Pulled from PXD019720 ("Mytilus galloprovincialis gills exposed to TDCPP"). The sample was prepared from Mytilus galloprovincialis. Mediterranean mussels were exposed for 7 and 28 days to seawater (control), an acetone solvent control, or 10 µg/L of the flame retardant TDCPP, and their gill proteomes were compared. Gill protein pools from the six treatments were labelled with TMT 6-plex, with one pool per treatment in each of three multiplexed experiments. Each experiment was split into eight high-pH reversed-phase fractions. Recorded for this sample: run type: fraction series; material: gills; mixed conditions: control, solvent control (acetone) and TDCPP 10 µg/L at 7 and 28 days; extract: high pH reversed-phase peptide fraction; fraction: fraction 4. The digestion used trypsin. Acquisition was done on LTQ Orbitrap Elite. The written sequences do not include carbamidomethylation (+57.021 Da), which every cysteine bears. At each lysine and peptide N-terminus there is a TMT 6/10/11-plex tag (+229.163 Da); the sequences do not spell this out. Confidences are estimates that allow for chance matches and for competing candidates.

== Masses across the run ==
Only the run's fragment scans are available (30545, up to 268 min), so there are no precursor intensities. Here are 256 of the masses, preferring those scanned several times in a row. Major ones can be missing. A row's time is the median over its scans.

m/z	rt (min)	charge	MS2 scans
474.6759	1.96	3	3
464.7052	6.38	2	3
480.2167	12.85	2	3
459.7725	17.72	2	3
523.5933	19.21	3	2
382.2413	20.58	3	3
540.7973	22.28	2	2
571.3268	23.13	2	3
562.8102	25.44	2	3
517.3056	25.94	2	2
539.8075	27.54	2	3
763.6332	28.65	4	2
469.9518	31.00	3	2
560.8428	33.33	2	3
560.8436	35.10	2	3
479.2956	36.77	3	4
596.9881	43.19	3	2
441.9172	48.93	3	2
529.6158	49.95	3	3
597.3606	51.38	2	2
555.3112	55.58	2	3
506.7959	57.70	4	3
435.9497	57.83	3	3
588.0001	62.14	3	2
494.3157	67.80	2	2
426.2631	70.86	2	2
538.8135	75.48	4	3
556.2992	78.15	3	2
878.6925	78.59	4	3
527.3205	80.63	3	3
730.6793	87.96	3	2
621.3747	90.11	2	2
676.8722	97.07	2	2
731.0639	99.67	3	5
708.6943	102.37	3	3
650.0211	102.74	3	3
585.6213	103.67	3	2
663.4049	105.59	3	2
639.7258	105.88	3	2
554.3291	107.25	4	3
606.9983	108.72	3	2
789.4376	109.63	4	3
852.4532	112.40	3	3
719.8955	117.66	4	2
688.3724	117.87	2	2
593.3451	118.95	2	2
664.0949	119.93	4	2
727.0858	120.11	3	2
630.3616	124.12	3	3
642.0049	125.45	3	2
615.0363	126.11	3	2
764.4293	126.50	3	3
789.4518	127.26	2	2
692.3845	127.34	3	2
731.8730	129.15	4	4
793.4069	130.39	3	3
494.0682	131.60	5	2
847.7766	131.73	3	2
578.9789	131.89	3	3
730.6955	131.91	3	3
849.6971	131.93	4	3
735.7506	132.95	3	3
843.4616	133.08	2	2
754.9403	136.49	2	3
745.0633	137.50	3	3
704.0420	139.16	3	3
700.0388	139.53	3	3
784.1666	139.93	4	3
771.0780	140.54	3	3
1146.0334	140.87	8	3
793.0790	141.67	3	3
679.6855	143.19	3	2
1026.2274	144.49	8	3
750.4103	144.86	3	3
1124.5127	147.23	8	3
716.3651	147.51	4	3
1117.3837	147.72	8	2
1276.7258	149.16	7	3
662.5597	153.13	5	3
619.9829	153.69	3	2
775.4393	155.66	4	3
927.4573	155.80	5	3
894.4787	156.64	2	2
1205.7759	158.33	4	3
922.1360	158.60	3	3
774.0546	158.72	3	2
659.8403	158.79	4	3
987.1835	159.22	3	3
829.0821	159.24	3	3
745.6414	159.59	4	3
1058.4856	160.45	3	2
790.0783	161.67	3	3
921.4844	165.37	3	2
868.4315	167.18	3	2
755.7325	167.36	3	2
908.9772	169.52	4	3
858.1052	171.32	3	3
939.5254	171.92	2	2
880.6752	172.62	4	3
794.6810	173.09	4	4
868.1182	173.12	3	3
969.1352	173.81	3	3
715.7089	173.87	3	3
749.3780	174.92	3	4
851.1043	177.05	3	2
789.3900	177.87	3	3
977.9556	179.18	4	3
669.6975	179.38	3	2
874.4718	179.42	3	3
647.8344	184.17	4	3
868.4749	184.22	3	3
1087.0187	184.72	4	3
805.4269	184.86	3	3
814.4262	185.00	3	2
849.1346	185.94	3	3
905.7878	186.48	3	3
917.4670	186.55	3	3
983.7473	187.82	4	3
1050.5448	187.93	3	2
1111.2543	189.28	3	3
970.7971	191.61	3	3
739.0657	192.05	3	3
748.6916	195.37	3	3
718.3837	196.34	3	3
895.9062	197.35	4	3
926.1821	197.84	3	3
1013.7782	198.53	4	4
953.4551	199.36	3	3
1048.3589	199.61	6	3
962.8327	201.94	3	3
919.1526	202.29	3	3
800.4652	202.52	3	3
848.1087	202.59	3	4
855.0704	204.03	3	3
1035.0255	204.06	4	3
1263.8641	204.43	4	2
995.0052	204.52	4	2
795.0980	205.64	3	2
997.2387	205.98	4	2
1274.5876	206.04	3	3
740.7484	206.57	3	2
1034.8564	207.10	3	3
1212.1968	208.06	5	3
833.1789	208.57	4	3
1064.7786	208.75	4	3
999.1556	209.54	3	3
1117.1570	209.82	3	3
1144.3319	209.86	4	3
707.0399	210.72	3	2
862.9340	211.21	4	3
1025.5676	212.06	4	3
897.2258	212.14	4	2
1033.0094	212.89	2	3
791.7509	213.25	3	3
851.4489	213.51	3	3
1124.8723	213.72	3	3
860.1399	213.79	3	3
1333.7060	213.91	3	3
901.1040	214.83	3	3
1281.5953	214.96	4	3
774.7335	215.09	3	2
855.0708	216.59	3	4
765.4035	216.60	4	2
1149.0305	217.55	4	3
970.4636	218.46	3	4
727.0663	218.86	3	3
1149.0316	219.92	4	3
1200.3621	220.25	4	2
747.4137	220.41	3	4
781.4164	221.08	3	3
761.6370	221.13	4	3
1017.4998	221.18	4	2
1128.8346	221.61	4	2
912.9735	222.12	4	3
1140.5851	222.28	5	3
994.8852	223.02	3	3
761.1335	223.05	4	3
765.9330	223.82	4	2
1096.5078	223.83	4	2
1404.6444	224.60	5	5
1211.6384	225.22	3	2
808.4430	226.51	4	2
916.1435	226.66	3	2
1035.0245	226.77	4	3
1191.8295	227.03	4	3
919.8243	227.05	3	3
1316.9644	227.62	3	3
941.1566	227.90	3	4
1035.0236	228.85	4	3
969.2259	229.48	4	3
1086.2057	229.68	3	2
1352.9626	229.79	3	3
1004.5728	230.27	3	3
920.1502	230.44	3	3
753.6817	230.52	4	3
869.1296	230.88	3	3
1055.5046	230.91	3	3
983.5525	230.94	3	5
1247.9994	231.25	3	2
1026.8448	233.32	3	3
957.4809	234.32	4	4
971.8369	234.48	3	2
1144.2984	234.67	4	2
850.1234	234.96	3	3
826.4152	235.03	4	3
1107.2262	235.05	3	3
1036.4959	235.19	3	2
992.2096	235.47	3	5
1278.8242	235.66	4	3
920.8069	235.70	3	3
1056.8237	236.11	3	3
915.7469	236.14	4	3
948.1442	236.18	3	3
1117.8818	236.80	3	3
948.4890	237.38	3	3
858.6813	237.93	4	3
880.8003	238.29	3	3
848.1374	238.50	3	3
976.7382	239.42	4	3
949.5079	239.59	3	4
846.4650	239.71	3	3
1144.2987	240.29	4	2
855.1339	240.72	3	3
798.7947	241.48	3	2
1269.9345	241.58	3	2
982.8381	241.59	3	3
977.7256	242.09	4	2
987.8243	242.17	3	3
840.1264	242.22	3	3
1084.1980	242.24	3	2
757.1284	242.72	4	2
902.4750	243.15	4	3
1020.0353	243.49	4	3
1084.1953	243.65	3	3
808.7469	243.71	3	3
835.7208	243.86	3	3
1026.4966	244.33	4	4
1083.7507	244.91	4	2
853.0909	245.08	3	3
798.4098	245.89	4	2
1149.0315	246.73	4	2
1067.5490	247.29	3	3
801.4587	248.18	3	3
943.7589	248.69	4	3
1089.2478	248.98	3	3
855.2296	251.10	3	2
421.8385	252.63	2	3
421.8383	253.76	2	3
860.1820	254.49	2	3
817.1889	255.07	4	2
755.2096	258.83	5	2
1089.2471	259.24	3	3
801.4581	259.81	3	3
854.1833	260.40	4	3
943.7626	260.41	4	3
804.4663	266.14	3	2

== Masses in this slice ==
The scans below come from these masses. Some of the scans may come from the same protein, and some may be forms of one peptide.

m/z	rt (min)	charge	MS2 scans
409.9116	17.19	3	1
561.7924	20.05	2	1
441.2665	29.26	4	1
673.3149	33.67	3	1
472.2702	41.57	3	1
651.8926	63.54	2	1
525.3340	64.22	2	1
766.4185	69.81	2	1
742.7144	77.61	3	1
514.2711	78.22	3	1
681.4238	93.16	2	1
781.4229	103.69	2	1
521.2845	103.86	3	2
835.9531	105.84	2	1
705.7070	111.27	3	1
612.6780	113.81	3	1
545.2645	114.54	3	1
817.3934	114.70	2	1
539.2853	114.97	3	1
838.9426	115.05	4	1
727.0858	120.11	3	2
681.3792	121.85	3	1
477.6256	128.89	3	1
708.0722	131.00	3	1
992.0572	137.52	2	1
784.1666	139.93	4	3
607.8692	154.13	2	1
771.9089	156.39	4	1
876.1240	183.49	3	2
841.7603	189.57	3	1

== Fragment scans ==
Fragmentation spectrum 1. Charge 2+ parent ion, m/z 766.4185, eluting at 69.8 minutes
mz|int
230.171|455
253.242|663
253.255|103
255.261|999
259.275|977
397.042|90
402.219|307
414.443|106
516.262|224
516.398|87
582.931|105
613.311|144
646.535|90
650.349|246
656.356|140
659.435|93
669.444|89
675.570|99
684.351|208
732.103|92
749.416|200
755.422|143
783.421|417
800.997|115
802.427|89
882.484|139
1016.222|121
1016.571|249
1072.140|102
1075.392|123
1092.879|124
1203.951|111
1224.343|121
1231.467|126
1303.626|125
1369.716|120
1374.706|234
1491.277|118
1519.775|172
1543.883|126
Sequences that fit:
#1 GDNPAVVNCK (99%)
Annotation:
* 230.171 = cleaved tag
* 783.421 = b6
* 402.219 = b2
* 1016.571 = y7
* 650.349 = y3
* 516.262 = b3
* 684.351 = b5
* 749.416 = y4
* 613.311 = b4
* 755.422 = a6
* 656.356 = a5
* 882.484 = b7

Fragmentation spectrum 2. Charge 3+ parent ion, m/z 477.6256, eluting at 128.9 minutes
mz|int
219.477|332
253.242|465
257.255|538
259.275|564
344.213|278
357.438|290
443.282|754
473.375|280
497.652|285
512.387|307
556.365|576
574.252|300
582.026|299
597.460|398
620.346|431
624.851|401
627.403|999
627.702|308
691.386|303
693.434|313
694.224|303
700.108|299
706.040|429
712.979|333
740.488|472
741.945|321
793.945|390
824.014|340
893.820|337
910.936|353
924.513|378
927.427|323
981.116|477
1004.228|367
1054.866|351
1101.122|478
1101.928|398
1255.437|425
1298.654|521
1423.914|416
Sequences that fit:
#1 NVLALADEK (99%)
Annotation:
* 627.403 = b4
* 443.282 = b2
* 556.365 = b3
* 740.488 = b5
* 620.346 = y3
* 691.386 = y4
* 344.213 = b1

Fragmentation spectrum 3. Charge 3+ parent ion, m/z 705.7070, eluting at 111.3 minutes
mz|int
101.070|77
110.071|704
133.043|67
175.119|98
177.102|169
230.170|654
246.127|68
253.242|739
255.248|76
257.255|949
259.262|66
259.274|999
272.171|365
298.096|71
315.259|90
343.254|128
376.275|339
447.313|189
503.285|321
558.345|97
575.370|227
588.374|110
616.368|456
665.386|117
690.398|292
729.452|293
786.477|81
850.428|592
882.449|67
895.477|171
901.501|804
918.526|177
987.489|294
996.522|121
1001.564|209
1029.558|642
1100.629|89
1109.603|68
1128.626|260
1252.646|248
Sequences that fit:
#1 ICILGDQVHCDQAK (99%)
Annotation:
* 901.501 = b6
* 110.071 = imm(H)
* 230.170 = cleaved tag
* 1029.558 = b7
* 850.428 = y5
* 616.368 = b3
* 376.275 = y1
* 503.285 = b2
* 987.489 = y6
* 729.452 = b4
* 690.398 = y4
* 1128.626 = b8
* 575.370 = y3
* 1001.564 = a7
* 447.313 = y2
* 343.254 = b1
* 588.374 = a3
* 558.345 = y3-NH3
* 315.259 = a1
* 1100.629 = a8
* 786.477 = b5
* 101.070 = imm(Q)
* 298.096 = internal-HC
* 133.043 = imm(C(cam))

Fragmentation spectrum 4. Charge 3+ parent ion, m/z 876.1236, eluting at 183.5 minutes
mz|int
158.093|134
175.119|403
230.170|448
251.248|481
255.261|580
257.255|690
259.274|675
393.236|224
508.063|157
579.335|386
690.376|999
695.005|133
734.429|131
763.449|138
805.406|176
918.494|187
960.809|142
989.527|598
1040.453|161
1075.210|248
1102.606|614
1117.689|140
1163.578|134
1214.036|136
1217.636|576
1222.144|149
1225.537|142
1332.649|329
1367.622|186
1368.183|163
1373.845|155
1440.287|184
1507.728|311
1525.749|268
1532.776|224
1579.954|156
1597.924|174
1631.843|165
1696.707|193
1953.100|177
Sequences that fit:
#1 YVSPFRDSLDDLALDTTLAER (99%)
Annotation:
* 690.376 = y6
* 1102.606 = y10
* 989.527 = y9
* 1217.636 = y11
* 230.170 = cleaved tag
* 175.119 = y1
* 579.335 = b3
* 1332.649 = y12
* 1507.728 = b11-NH3
* 1532.776 = y14
* 393.236 = b1
* 918.494 = y8
* 805.406 = y7
* 158.093 = y1-NH3

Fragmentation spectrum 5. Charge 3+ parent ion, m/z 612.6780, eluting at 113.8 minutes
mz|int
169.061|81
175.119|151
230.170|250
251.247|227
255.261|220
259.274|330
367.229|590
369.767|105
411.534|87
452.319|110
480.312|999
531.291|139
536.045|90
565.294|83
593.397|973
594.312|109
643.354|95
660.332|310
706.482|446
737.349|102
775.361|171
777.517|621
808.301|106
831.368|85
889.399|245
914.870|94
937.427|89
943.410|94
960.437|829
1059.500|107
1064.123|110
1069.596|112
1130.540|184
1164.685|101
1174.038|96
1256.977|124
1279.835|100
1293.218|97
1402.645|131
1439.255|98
Sequences that fit:
#1 HILLAVANDEELNR (99%)
Annotation:
* 480.312 = b2
* 593.397 = b3
* 960.437 = y8
* 777.517 = b5
* 367.229 = b1
* 706.482 = b4
* 660.332 = y5
* 230.170 = cleaved tag
* 889.399 = y7
* 1130.540 = y10
* 775.361 = y6
* 175.119 = y1
* 531.291 = y4
* 452.319 = a2
* 1059.500 = y9
* 943.410 = y8-NH3

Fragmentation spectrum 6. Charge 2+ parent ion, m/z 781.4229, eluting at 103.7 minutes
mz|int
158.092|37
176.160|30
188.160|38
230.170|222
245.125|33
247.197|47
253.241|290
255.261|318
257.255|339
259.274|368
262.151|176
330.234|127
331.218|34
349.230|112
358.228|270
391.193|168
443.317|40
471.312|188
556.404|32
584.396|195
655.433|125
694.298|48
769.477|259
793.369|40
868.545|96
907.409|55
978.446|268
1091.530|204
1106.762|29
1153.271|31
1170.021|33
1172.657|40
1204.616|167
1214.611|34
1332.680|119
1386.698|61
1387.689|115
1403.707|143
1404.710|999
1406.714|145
Sequences that fit:
#1 QLLANVTSDESR (99%)
Annotation:
* 358.228 = b1
* 978.446 = y9
* 769.477 = b5
* 230.170 = cleaved tag
* 1091.530 = y10
* 584.396 = b3
* 471.312 = b2
* 262.151 = y2
* 391.193 = y3
* 1204.616 = y11
* 330.234 = a1
* 655.433 = b4
* 868.545 = b6
* 907.409 = y8
* 694.298 = y6
* 443.317 = a2
* 793.369 = y7
* 158.092 = y1-NH3
* 245.125 = y2-NH3
* 556.404 = a3

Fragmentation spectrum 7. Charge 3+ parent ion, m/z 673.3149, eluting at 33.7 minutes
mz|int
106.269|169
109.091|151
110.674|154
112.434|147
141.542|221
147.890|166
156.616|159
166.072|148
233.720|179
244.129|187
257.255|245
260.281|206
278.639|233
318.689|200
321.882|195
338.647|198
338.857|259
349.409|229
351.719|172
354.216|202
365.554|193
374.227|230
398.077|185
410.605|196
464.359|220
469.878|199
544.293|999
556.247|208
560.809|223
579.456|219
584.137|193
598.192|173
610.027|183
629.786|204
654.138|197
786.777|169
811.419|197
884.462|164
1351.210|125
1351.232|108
Sequences that fit: unassigned

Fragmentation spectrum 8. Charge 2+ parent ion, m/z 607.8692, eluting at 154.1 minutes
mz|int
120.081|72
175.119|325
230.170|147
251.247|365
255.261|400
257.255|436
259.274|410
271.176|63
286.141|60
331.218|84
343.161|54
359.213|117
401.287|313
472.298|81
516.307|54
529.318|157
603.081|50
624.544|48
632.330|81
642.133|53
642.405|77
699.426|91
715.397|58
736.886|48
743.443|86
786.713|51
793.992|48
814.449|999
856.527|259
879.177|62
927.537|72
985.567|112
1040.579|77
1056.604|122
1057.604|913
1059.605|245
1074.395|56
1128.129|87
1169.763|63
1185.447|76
Sequences that fit:
#1 ELGLGDILR (99%)
Annotation:
* 814.449 = b6
* 175.119 = y1
* 401.287 = y3
* 856.527 = y8
* 529.318 = b3
* 230.170 = cleaved tag
* 359.213 = b1
* 699.426 = b5
* 743.443 = y7
* 331.218 = a1
* 472.298 = b2
* 642.405 = b4
* 927.537 = b7
* 271.176 = y2-NH3
* 286.141 = internal-LGD
* 343.161 = internal-GLGD

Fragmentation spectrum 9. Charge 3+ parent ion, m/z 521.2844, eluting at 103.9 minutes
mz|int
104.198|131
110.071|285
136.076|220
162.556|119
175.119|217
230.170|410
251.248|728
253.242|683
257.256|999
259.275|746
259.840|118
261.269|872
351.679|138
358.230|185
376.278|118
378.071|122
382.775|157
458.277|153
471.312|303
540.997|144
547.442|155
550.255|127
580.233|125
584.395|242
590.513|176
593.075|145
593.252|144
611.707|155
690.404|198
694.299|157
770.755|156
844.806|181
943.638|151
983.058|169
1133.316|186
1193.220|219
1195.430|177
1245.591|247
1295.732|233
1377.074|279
The same neutral mass as scan 6, at another charge and at about the same time. The peaks in common include scan 6's b1, b2, b3 and y6.
Sequences that fit:
#1 QLLANVTSDESR (90%)
Annotation:
* 230.170 = cleaved tag
* 471.312 = b2
* 584.395 = b3
* 175.119 = y1
* 358.230 = b1
* 694.299 = y6
* 593.252 = y5

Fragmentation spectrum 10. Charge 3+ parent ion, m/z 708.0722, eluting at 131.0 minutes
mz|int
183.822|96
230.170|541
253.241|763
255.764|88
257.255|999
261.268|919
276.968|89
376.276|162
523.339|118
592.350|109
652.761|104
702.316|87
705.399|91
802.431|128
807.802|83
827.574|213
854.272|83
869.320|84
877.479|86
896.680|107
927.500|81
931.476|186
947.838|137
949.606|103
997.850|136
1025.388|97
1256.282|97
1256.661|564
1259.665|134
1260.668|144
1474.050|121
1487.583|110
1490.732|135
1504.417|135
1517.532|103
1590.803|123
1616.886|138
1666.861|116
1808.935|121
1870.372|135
Sequences that fit:
#1 ALCEVEELKTDK (90%)
Annotation:
* 230.170 = cleaved tag
* 931.476 = b6
* 376.276 = y1
* 802.431 = b5
* 523.339 = y5-NH3++
* 592.350 = y3
* 949.606 = y4

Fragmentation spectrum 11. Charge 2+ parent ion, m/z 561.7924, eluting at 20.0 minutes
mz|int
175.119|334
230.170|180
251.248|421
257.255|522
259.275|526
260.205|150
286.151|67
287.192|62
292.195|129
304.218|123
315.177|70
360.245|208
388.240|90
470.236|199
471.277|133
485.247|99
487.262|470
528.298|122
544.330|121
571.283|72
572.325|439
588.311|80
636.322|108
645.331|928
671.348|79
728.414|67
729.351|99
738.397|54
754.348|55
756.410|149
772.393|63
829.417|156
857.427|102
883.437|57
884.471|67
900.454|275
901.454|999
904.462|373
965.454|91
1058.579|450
Sequences that fit:
#1 GTM(ox)TPSQR (99%)
Annotation:
* 487.262 = y4
* 572.325 = b4-CH4SO
* 175.119 = y1
* 360.245 = a2
* 470.236 = y4-NH3
* 230.170 = cleaved tag
* 756.410 = b6-CH4SO
* 471.277 = b3-CH4SO
* 636.322 = b4
* 388.240 = b2
* 588.311 = y5
* 671.348 = y6-CH4SO
* 571.283 = y5-NH3
* 286.151 = y2-NH3
* 884.471 = b7-CH4SO
* 772.393 = y7-CH4SO
* 287.192 = b1

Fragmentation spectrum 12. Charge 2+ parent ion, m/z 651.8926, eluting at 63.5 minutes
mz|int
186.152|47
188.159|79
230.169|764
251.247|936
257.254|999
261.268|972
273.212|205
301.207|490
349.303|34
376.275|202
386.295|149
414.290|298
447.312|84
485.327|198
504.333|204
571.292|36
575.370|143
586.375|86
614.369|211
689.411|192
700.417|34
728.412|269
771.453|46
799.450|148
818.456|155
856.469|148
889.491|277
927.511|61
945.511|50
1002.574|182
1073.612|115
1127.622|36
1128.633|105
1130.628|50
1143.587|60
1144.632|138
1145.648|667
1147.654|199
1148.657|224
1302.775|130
Sequences that fit:
#1 AIAENAGAK (99%)
Annotation:
* 230.169 = cleaved tag
* 301.207 = b1
* 414.290 = b2
* 889.491 = y7
* 728.412 = b5
* 614.369 = b4
* 273.212 = a1
* 504.333 = y3
* 376.275 = y1
* 485.327 = b3
* 689.411 = y5
* 1002.574 = y8
* 818.456 = y6
* 386.295 = a2
* 799.450 = b6
* 856.469 = b7
* 575.370 = y4
* 1302.775 = precursor
* 586.375 = a4
* 447.312 = y2
* 927.511 = b8
* 771.453 = a6
* 700.417 = a5

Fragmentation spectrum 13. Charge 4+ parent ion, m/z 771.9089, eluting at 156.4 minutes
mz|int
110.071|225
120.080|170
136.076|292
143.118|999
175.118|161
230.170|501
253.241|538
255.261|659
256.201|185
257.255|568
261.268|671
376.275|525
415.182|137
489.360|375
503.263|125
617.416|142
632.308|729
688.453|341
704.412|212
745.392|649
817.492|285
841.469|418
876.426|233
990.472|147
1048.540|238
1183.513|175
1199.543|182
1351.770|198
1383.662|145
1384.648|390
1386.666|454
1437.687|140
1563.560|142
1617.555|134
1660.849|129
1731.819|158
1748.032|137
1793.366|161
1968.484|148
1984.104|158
Sequences that fit:
#1 SADELMNYSKGEENQIEAQIK (99%)
Annotation:
* 632.308 = b4
* 745.392 = b5
* 376.275 = y1
* 230.170 = cleaved tag
* 489.360 = y2
* 688.453 = y4
* 136.076 = imm(Y)
* 817.492 = y5
* 876.426 = b6
* 990.472 = b7
* 617.416 = y3
* 503.263 = b3

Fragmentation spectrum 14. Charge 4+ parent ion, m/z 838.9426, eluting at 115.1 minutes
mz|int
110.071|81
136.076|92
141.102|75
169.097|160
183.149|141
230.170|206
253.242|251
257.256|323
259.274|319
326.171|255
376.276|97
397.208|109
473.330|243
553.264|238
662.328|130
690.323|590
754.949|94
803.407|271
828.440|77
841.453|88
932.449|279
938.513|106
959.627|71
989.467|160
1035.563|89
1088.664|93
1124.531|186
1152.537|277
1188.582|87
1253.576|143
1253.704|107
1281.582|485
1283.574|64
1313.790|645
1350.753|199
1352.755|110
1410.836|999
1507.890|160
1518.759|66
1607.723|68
Sequences that fit:
#1 YCHLEGYEPLDAPAPPPQEEKPK (99%)
Annotation:
* 1410.836 = y8
* 1313.790 = y7
* 690.323 = b3
* 1281.582 = b8
* 932.449 = b5
* 1152.537 = b7
* 803.407 = b4
* 326.171 = internal-PLD
* 473.330 = y2
* 553.264 = b2
* 230.170 = cleaved tag
* 1124.531 = b18-NH3++
* 989.467 = b6
* 1507.890 = y9
* 169.097 = internal-AP
* 1253.576 = b20-NH3++
* 662.328 = a3
* 397.208 = internal-PLDA
* 938.513 = internal-PPQEEK
* 376.276 = y1
* 1088.664 = y5
* 136.076 = imm(Y)
* 110.071 = imm(H)
* 141.102 = internal-AP-CO
* 959.627 = y4

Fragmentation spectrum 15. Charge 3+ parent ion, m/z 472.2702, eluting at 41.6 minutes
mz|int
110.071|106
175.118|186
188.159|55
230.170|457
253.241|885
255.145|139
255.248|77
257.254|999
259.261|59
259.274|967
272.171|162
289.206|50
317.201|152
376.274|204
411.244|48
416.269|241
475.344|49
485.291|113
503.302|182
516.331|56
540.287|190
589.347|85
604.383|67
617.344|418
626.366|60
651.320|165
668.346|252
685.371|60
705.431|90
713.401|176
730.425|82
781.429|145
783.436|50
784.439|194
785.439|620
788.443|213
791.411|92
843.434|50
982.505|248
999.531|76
Sequences that fit:
#1 SVSNLQERPR (99%)
Annotation:
* 230.170 = cleaved tag
* 617.344 = b4
* 668.346 = y5-NH3
* 982.505 = y8-NH3
* 416.269 = b2
* 540.287 = y4-NH3
* 175.118 = y1
* 503.302 = b3
* 713.401 = b5-NH3
* 272.171 = y2
* 317.201 = b1
* 781.429 = y6-NH3
* 255.145 = y2-NH3
* 485.291 = b3-H2O
* 589.347 = a4
* 730.425 = b5
* 999.531 = y8
* 685.371 = y5
* 289.206 = a1
* 411.244 = y3-NH3

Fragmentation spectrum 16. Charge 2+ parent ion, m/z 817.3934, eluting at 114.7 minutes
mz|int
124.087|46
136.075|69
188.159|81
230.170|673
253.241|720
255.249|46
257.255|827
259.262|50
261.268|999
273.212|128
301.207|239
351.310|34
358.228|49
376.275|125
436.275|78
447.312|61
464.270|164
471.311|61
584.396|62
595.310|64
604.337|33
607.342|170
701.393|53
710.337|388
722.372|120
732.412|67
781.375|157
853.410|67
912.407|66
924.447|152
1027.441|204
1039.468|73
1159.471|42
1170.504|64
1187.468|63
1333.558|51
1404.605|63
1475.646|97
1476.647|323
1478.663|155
Sequences that fit:
#1 AYMDAMDCAK (99%)
Annotation:
* 230.170 = cleaved tag
* 710.337 = b4
* 301.207 = b1
* 1027.441 = b7
* 607.342 = y3
* 464.270 = b2
* 781.375 = b5
* 924.447 = y6
* 273.212 = a1
* 376.275 = y1
* 722.372 = y4
* 436.275 = a2
* 1039.468 = y7
* 136.075 = imm(Y)
* 853.410 = y5
* 912.407 = b6
* 595.310 = b3
* 1170.504 = y8
* 1187.468 = b8
* 447.312 = y2
* 1159.471 = a8

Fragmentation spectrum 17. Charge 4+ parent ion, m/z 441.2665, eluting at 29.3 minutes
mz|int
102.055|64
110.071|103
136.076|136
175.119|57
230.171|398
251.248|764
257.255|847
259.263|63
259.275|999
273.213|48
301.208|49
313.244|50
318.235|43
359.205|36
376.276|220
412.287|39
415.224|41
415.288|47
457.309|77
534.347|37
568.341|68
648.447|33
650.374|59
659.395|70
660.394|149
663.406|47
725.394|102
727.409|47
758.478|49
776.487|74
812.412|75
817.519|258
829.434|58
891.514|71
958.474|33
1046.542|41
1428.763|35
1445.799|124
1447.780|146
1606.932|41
Sequences that fit:
#1 ARQEDEAKK (90%)
Annotation:
* 230.171 = cleaved tag
* 376.276 = y1
* 457.309 = b2
* 812.412 = b5-NH3
* 568.341 = b3-NH3
* 102.055 = imm(E)
* 829.434 = b5
* 301.208 = b1
* 273.213 = a1
* 415.224 = b5++
* 958.474 = b6

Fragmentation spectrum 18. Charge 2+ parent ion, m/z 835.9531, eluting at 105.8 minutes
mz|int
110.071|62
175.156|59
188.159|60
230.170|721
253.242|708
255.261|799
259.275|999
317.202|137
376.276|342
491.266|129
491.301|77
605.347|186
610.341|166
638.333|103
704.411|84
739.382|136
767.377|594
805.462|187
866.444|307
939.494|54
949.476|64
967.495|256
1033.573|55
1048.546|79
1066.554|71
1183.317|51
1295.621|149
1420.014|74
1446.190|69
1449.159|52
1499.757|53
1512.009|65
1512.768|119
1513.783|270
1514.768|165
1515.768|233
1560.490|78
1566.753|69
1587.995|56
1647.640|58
Sequences that fit:
#1 SSSFEVTVNDK (99%)
Annotation:
* 230.170 = cleaved tag
* 767.377 = b5
* 376.276 = y1
* 866.444 = b6
* 967.495 = b7
* 805.462 = y5
* 605.347 = y3
* 610.341 = a4
* 1295.621 = b10
* 317.202 = b1
* 739.382 = a5
* 491.266 = b3
* 638.333 = b4
* 704.411 = y4
* 1048.546 = b8-H2O
* 491.301 = y2
* 1066.554 = b8
* 949.476 = b7-H2O
* 1033.573 = y7
* 939.494 = a7

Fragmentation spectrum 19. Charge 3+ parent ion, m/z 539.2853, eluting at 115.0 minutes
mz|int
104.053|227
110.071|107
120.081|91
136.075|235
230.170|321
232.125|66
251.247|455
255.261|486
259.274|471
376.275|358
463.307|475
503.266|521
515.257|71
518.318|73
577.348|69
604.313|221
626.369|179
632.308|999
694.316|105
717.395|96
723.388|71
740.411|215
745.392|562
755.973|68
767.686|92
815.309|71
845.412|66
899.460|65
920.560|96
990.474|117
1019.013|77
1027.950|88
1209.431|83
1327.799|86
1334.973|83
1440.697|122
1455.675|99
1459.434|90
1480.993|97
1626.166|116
Relative to scan 13, the neutral mass is about 1468.77 Da lighter. The peaks in common include scan 13's b3, b4, b5, b7 and y1.
Sequences that fit:
#1 SADELMNYSK (99%)
Annotation:
* 632.308 = b4
* 745.392 = b5
* 503.266 = b3
* 463.307 = y2
* 376.275 = y1
* 230.170 = cleaved tag
* 136.075 = imm(Y)
* 104.053 = imm(M)
* 604.313 = a4
* 740.411 = y4
* 626.369 = y3
* 990.474 = b7
* 717.395 = a5
* 723.388 = y4-NH3

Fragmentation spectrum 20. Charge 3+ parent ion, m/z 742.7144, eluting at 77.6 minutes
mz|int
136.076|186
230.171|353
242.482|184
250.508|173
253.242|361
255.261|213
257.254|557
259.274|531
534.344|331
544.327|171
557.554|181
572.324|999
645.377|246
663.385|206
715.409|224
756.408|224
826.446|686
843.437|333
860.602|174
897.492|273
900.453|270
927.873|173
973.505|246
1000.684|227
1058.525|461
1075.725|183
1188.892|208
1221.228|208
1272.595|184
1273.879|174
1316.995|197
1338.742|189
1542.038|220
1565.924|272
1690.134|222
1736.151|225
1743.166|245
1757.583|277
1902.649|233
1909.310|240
Sequences that fit:
#1 SGPTPSSGTGPSSAYEGTK (99%)
Annotation:
* 572.324 = b4
* 826.446 = y5
* 1058.525 = b10
* 230.171 = cleaved tag
* 843.437 = b7
* 534.344 = y3
* 897.492 = y6
* 900.453 = b8
* 645.377 = y4-H2O
* 756.408 = b6
* 663.385 = y4
* 136.076 = imm(Y)
* 544.327 = a4

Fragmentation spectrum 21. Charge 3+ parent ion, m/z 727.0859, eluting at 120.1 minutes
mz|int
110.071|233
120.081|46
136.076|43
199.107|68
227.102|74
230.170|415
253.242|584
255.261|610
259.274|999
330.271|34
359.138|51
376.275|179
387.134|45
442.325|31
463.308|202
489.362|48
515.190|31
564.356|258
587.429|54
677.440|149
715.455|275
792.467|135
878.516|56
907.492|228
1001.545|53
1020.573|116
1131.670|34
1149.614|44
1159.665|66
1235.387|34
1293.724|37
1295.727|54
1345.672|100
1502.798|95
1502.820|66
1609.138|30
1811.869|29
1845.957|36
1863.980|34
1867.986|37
Sequences that fit:
#1 KISNEELDDLTSK (99%)
Annotation:
* 230.170 = cleaved tag
* 564.356 = y3
* 907.492 = y6
* 463.308 = y2
* 376.275 = y1
* 677.440 = y4
* 792.467 = y5
* 1020.573 = y7
* 1159.665 = b6
* 1502.820 = b9
* 587.429 = b1
* 1149.614 = y8
* 1131.670 = a6

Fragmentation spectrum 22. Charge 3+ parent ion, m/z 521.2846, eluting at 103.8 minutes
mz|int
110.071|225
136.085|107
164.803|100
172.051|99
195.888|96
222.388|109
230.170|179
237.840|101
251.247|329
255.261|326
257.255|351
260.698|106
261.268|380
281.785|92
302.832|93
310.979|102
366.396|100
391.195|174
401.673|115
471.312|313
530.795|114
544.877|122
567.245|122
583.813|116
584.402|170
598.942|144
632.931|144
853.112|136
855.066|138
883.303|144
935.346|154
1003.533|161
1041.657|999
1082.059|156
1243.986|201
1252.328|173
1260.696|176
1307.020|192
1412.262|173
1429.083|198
The same neutral mass as scan 6, in a different charge state and at about the same time. The peaks in common include that scan's b2, b3 and y3.
Sequences that fit:
#1 QLLANVTSDESR (90%)
Annotation:
* 471.312 = b2
* 230.170 = cleaved tag
* 391.195 = y3
* 584.402 = b3

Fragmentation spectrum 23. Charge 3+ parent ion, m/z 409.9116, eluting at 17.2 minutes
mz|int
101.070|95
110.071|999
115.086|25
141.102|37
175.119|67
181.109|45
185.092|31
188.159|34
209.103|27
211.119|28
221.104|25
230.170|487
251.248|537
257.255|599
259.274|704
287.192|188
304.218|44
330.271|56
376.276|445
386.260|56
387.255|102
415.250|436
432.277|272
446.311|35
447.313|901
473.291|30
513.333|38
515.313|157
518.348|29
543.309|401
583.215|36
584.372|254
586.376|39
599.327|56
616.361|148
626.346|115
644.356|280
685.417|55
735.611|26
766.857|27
Sequences that fit:
#1 GQQTHAK (95%)
Annotation:
* 110.071 = imm(H)
* 447.313 = y2
* 230.170 = cleaved tag
* 376.276 = y1
* 415.250 = b2
* 543.309 = b3
* 644.356 = b4
* 584.372 = y3
* 287.192 = b1
* 515.313 = a3
* 616.361 = a4
* 626.346 = b4-H2O
* 387.255 = a2
* 101.070 = imm(Q)
* 685.417 = y4
* 181.109 = internal-HA-CO
* 209.103 = internal-HA

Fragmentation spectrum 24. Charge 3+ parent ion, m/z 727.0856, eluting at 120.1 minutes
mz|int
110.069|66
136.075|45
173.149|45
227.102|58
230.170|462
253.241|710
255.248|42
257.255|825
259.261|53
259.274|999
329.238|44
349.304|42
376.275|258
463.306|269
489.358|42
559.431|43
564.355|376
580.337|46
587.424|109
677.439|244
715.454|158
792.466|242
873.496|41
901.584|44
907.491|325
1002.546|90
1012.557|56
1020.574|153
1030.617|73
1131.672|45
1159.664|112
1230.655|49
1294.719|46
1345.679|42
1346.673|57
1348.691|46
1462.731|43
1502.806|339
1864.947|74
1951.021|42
The same precursor as scan 21 and at about the same time. Recurring here: scan 21's b9, y1, y2, y3, y4, y5, y6 and y7.
Sequences that fit:
#1 KISNEELDDLTSK (99%)
Annotation:
* 230.170 = cleaved tag
* 564.355 = y3
* 1502.806 = b9
* 907.491 = y6
* 463.306 = y2
* 376.275 = y1
* 677.439 = y4
* 792.466 = y5
* 1020.574 = y7
* 1159.664 = b6
* 587.424 = b1
* 1030.617 = b5
* 580.337 = b6++
* 1131.672 = a6
* 901.584 = b4
* 559.431 = a1

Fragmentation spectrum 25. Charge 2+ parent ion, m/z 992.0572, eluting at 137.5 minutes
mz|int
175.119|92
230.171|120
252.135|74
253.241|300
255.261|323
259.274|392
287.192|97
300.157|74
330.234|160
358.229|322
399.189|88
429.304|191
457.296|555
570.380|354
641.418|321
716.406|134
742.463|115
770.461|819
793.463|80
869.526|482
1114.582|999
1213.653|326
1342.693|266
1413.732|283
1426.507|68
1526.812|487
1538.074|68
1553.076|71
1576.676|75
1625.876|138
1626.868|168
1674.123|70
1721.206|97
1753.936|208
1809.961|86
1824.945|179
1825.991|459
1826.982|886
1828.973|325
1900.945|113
Sequences that fit:
#1 GAVLAEVPTAEVTGQVGR (99%)
Annotation:
* 1114.582 = y11
* 770.461 = b6
* 457.296 = b3
* 1526.812 = y15
* 869.526 = b7
* 570.380 = b4
* 1213.653 = y12
* 358.229 = b2
* 641.418 = b5
* 1413.732 = y14
* 1342.693 = y13
* 429.304 = a3
* 1626.868 = y16 13C
* 330.234 = a2
* 1625.876 = y16
* 716.406 = y7
* 230.171 = cleaved tag
* 742.463 = a6
* 287.192 = b1
* 175.119 = y1
* 399.189 = internal-PTAE
* 300.157 = internal-AEV

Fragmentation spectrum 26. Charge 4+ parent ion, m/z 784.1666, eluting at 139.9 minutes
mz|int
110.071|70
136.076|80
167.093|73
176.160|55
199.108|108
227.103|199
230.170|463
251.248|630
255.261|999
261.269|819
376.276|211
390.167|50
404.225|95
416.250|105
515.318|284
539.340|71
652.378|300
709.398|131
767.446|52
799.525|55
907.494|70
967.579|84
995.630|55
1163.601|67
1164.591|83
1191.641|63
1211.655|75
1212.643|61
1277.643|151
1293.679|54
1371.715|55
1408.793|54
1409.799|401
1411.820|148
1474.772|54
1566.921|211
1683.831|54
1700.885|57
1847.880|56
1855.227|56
Sequences that fit: none found

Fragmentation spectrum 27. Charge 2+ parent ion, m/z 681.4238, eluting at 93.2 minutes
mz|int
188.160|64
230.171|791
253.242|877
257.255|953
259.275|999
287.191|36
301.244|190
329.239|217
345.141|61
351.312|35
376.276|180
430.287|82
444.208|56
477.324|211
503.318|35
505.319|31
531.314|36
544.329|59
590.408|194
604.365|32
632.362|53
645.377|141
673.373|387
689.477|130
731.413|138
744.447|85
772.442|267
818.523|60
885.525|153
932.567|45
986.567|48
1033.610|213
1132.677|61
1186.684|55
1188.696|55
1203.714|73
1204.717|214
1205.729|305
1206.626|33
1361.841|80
Sequences that fit:
#1 VTNEVITK (99%)
Annotation:
* 230.171 = cleaved tag
* 673.373 = b4
* 772.442 = b5
* 329.239 = b1
* 1033.610 = y7
* 477.324 = y2
* 590.408 = y3
* 301.244 = a1
* 376.276 = y1
* 885.525 = b6
* 645.377 = a4
* 689.477 = y4
* 744.447 = a5
* 430.287 = b2
* 1361.841 = precursor
* 345.141 = internal-TNE
* 818.523 = y5
* 544.329 = b3
* 444.208 = internal-TNEV
* 986.567 = b7
* 932.567 = y6

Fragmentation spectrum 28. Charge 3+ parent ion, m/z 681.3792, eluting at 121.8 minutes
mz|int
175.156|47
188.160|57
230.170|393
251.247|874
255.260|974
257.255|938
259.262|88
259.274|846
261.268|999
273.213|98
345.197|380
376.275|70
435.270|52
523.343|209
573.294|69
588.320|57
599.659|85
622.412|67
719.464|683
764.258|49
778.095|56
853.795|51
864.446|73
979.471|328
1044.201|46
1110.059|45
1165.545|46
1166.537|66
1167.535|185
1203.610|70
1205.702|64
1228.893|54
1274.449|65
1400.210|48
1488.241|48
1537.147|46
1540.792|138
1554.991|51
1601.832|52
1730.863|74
Sequences that fit:
#1 DPMYKDDPVFK (99%)
Annotation:
* 719.464 = y4
* 230.170 = cleaved tag
* 345.197 = b1
* 523.343 = y2
* 376.275 = y1
* 573.294 = b3
* 622.412 = y3

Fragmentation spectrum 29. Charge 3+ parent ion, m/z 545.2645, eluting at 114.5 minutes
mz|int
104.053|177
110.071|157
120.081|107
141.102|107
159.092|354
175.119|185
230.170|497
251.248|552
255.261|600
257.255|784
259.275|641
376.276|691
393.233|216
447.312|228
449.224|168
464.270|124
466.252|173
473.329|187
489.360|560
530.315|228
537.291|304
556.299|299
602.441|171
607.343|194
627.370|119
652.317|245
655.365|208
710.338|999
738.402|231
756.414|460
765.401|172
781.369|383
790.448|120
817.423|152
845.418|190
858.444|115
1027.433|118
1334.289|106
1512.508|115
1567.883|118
Same neutral mass as scan 16, in a different charge state and at about the same time. Shared peaks include scan 16's b2, b4, b5, b7, y1, y2 and y3.
Sequences that fit:
#1 AYMDAMDCAK (95%)
Annotation:
* 710.338 = b4
* 376.276 = y1
* 230.170 = cleaved tag
* 781.369 = b5
* 447.312 = y2
* 607.343 = y3
* 104.053 = imm(M)
* 464.270 = b2
* 1027.433 = b7

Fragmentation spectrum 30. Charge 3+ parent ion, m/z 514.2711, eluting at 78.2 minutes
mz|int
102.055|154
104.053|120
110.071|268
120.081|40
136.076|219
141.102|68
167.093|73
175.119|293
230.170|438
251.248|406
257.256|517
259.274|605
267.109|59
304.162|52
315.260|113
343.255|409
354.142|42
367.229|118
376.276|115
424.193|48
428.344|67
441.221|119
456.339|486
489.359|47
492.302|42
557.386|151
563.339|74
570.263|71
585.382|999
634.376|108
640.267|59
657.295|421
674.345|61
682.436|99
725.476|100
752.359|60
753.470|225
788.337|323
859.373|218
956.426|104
Sequences that fit:
#1 LIEPAMSEHER (99%)
Annotation:
* 585.382 = b3
* 456.339 = b2
* 230.170 = cleaved tag
* 657.295 = y5
* 343.255 = b1
* 788.337 = y6
* 175.119 = y1
* 110.071 = imm(H)
* 753.470 = b5
* 859.373 = y7
* 102.055 = imm(E)
* 557.386 = a3
* 104.053 = imm(M)
* 441.221 = y3
* 315.260 = a1
* 956.426 = y8
* 725.476 = a5
* 682.436 = b4
* 570.263 = y4
* 428.344 = a2
* 267.109 = internal-EH
* 640.267 = y5-NH3
* 304.162 = y2
* 424.193 = y3-NH3
* 354.142 = internal-SEH

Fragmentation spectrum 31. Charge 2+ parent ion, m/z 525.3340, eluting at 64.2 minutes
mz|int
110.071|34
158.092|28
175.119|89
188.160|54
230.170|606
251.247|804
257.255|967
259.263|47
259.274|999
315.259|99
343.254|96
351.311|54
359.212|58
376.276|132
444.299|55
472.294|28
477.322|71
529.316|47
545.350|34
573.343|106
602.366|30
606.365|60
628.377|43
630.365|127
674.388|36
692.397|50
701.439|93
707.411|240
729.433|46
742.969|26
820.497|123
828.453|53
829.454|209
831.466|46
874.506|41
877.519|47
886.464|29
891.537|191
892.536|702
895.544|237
Sequences that fit: unidentified

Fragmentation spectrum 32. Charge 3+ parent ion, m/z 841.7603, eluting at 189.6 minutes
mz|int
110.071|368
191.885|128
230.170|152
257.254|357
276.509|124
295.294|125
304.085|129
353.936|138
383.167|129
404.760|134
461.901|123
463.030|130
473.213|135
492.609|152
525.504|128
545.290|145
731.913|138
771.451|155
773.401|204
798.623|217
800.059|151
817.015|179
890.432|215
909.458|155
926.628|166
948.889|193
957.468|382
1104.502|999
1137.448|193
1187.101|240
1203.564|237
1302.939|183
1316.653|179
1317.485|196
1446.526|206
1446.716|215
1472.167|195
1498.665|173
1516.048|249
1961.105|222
Sequences that fit:
#1 WEEVESDVLHLSDDTYK (90%)
Annotation:
* 1104.502 = b7
* 957.468 = y6
* 110.071 = imm(H)
* 1203.564 = b8
* 773.401 = b4
* 1316.653 = b9
* 230.170 = cleaved tag
* 545.290 = b2

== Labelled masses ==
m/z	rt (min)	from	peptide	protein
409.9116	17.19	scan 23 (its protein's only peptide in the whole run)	GQQTHAK	Peroxisomal carnitine O-octanoyltransferase (A0A8B6GXH2) (rests on one peptide)
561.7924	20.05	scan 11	GTM(ox)TPSQR	Large ribosomal subunit protein uL1 (A0A8B6CGB4)
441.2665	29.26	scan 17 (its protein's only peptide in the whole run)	ARQEDEAKK	26S proteasome non-ATPase regulatory subunit 4 (A0A8B6FUD2) (rests on one peptide)
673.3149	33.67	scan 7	unlabelled	-
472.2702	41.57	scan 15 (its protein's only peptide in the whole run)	SVSNLQERPR	Centriole, cilia and spindle-associated protein (A0A8B6BTX2) (rests on one peptide)
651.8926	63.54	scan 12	AIAENAGAK	T-complex protein 1 subunit theta (A0A8B6CDY5)
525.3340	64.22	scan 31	unlabelled	-
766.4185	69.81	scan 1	GDNPAVVNCK	NF-kappa-B inhibitor zeta (A0A8B6CK78)
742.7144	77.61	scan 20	SGPTPSSGTGPSSAYEGTK	Uncharacterized protein (A0A8B6DHB0)
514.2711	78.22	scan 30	LIEPAMSEHER	Shootin-1 (A0A8B6HQX5)
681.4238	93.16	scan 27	VTNEVITK	Large ribosomal subunit protein eL31 (A0A8B6G8H6)
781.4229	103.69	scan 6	QLLANVTSDESR	14-3-3 protein epsilon (A0A8B6CCD5)
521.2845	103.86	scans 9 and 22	QLLANVTSDESR	14-3-3 protein epsilon (A0A8B6CCD5)
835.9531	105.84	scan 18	SSSFEVTVNDK	Selenoprotein W-related protein (A0A8B6EGA8)
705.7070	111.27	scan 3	ICILGDQVHCDQAK	Large ribosomal subunit protein uL1 (A0A8B6CGB4)
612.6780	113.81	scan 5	HILLAVANDEELNR	Histone H2A (A0A8B6DKU4)
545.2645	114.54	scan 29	AYMDAMDCAK	14-3-3 protein epsilon (A0A8B6CCD5)
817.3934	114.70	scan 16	AYMDAMDCAK	14-3-3 protein epsilon (A0A8B6CCD5)
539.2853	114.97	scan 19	SADELMNYSK	T-complex protein 1 subunit theta (A0A8B6CDY5)
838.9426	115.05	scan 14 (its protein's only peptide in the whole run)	YCHLEGYEPLDAPAPPPQEEKPK	Uncharacterized protein (A0A8B6ES39) (rests on one peptide)
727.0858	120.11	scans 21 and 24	KISNEELDDLTSK	NF-kappa-B inhibitor zeta (A0A8B6CK78)
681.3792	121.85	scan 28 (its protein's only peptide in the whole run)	DPMYKDDPVFK	ATP synthase F(0) complex subunit e, mitochondrial (A0A8B6H2X2) (rests on one peptide)
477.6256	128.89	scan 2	NVLALADEK	a variant or close relative of Histone H2A (A0A8B6DKU4)
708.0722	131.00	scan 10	ALCEVEELKTDK	Shootin-1 (A0A8B6HQX5)
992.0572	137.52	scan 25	GAVLAEVPTAEVTGQVGR	Selenoprotein W-related protein (A0A8B6EGA8)
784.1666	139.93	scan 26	unlabelled	-
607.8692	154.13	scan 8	ELGLGDILR	Purine nucleoside phosphorylase (A0A8B6BZ66)
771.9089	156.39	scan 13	SADELMNYSKGEENQIEAQIK	T-complex protein 1 subunit theta (A0A8B6CDY5)
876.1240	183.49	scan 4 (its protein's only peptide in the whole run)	YVSPFRDSLDDLALDTTLAER	Uncharacterized protein (A0A8B6GH77) (rests on one peptide)
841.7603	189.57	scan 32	WEEVESDVLHLSDDTYK	Protein disulfide isomerase family A, member 5 (A0A8B6H751)

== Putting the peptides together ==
- Scans 1, 21 and 24: 2 peptides of NF-kappa-B inhibitor zeta (MGAL_10B036012, A0A8B6CK78). These scans cover residues 115-124 and 143-155 of its 894 residues.
- Scans 2 and 5: 2 peptides of Histone H2A (MGAL_10B002524, A0A8B6DKU4) or of its close relatives.
- Scans 3 and 11: 2 peptides of Large ribosomal subunit protein uL1 (MGAL_10B054213, A0A8B6CGB4). These scans cover residues 235-248 and 378-385 of its 387 residues.
- Scans 6, 9, 16, 22 and 29: 2 peptides of 14-3-3 protein epsilon (MGAL_10B073787, A0A8B6CCD5). These scans cover residues 112-123 and 156-165 of its 248 residues.
- Scans 10 and 30: 2 peptides of Shootin-1 (MGAL_10B072167, A0A8B6HQX5). These scans cover residues 60-70 and 266-277 of its 453 residues.
- Scans 12, 13 and 19: 3 peptides of T-complex protein 1 subunit theta (MGAL_10B079740, A0A8B6CDY5). These scans cover residues 261-281 and 451-459 of its 544 residues.
- Scans 18 and 25: 2 peptides of Selenoprotein W-related protein (MGAL_10B004059, A0A8B6EGA8). These scans cover residues 8-36 of its 80 residues.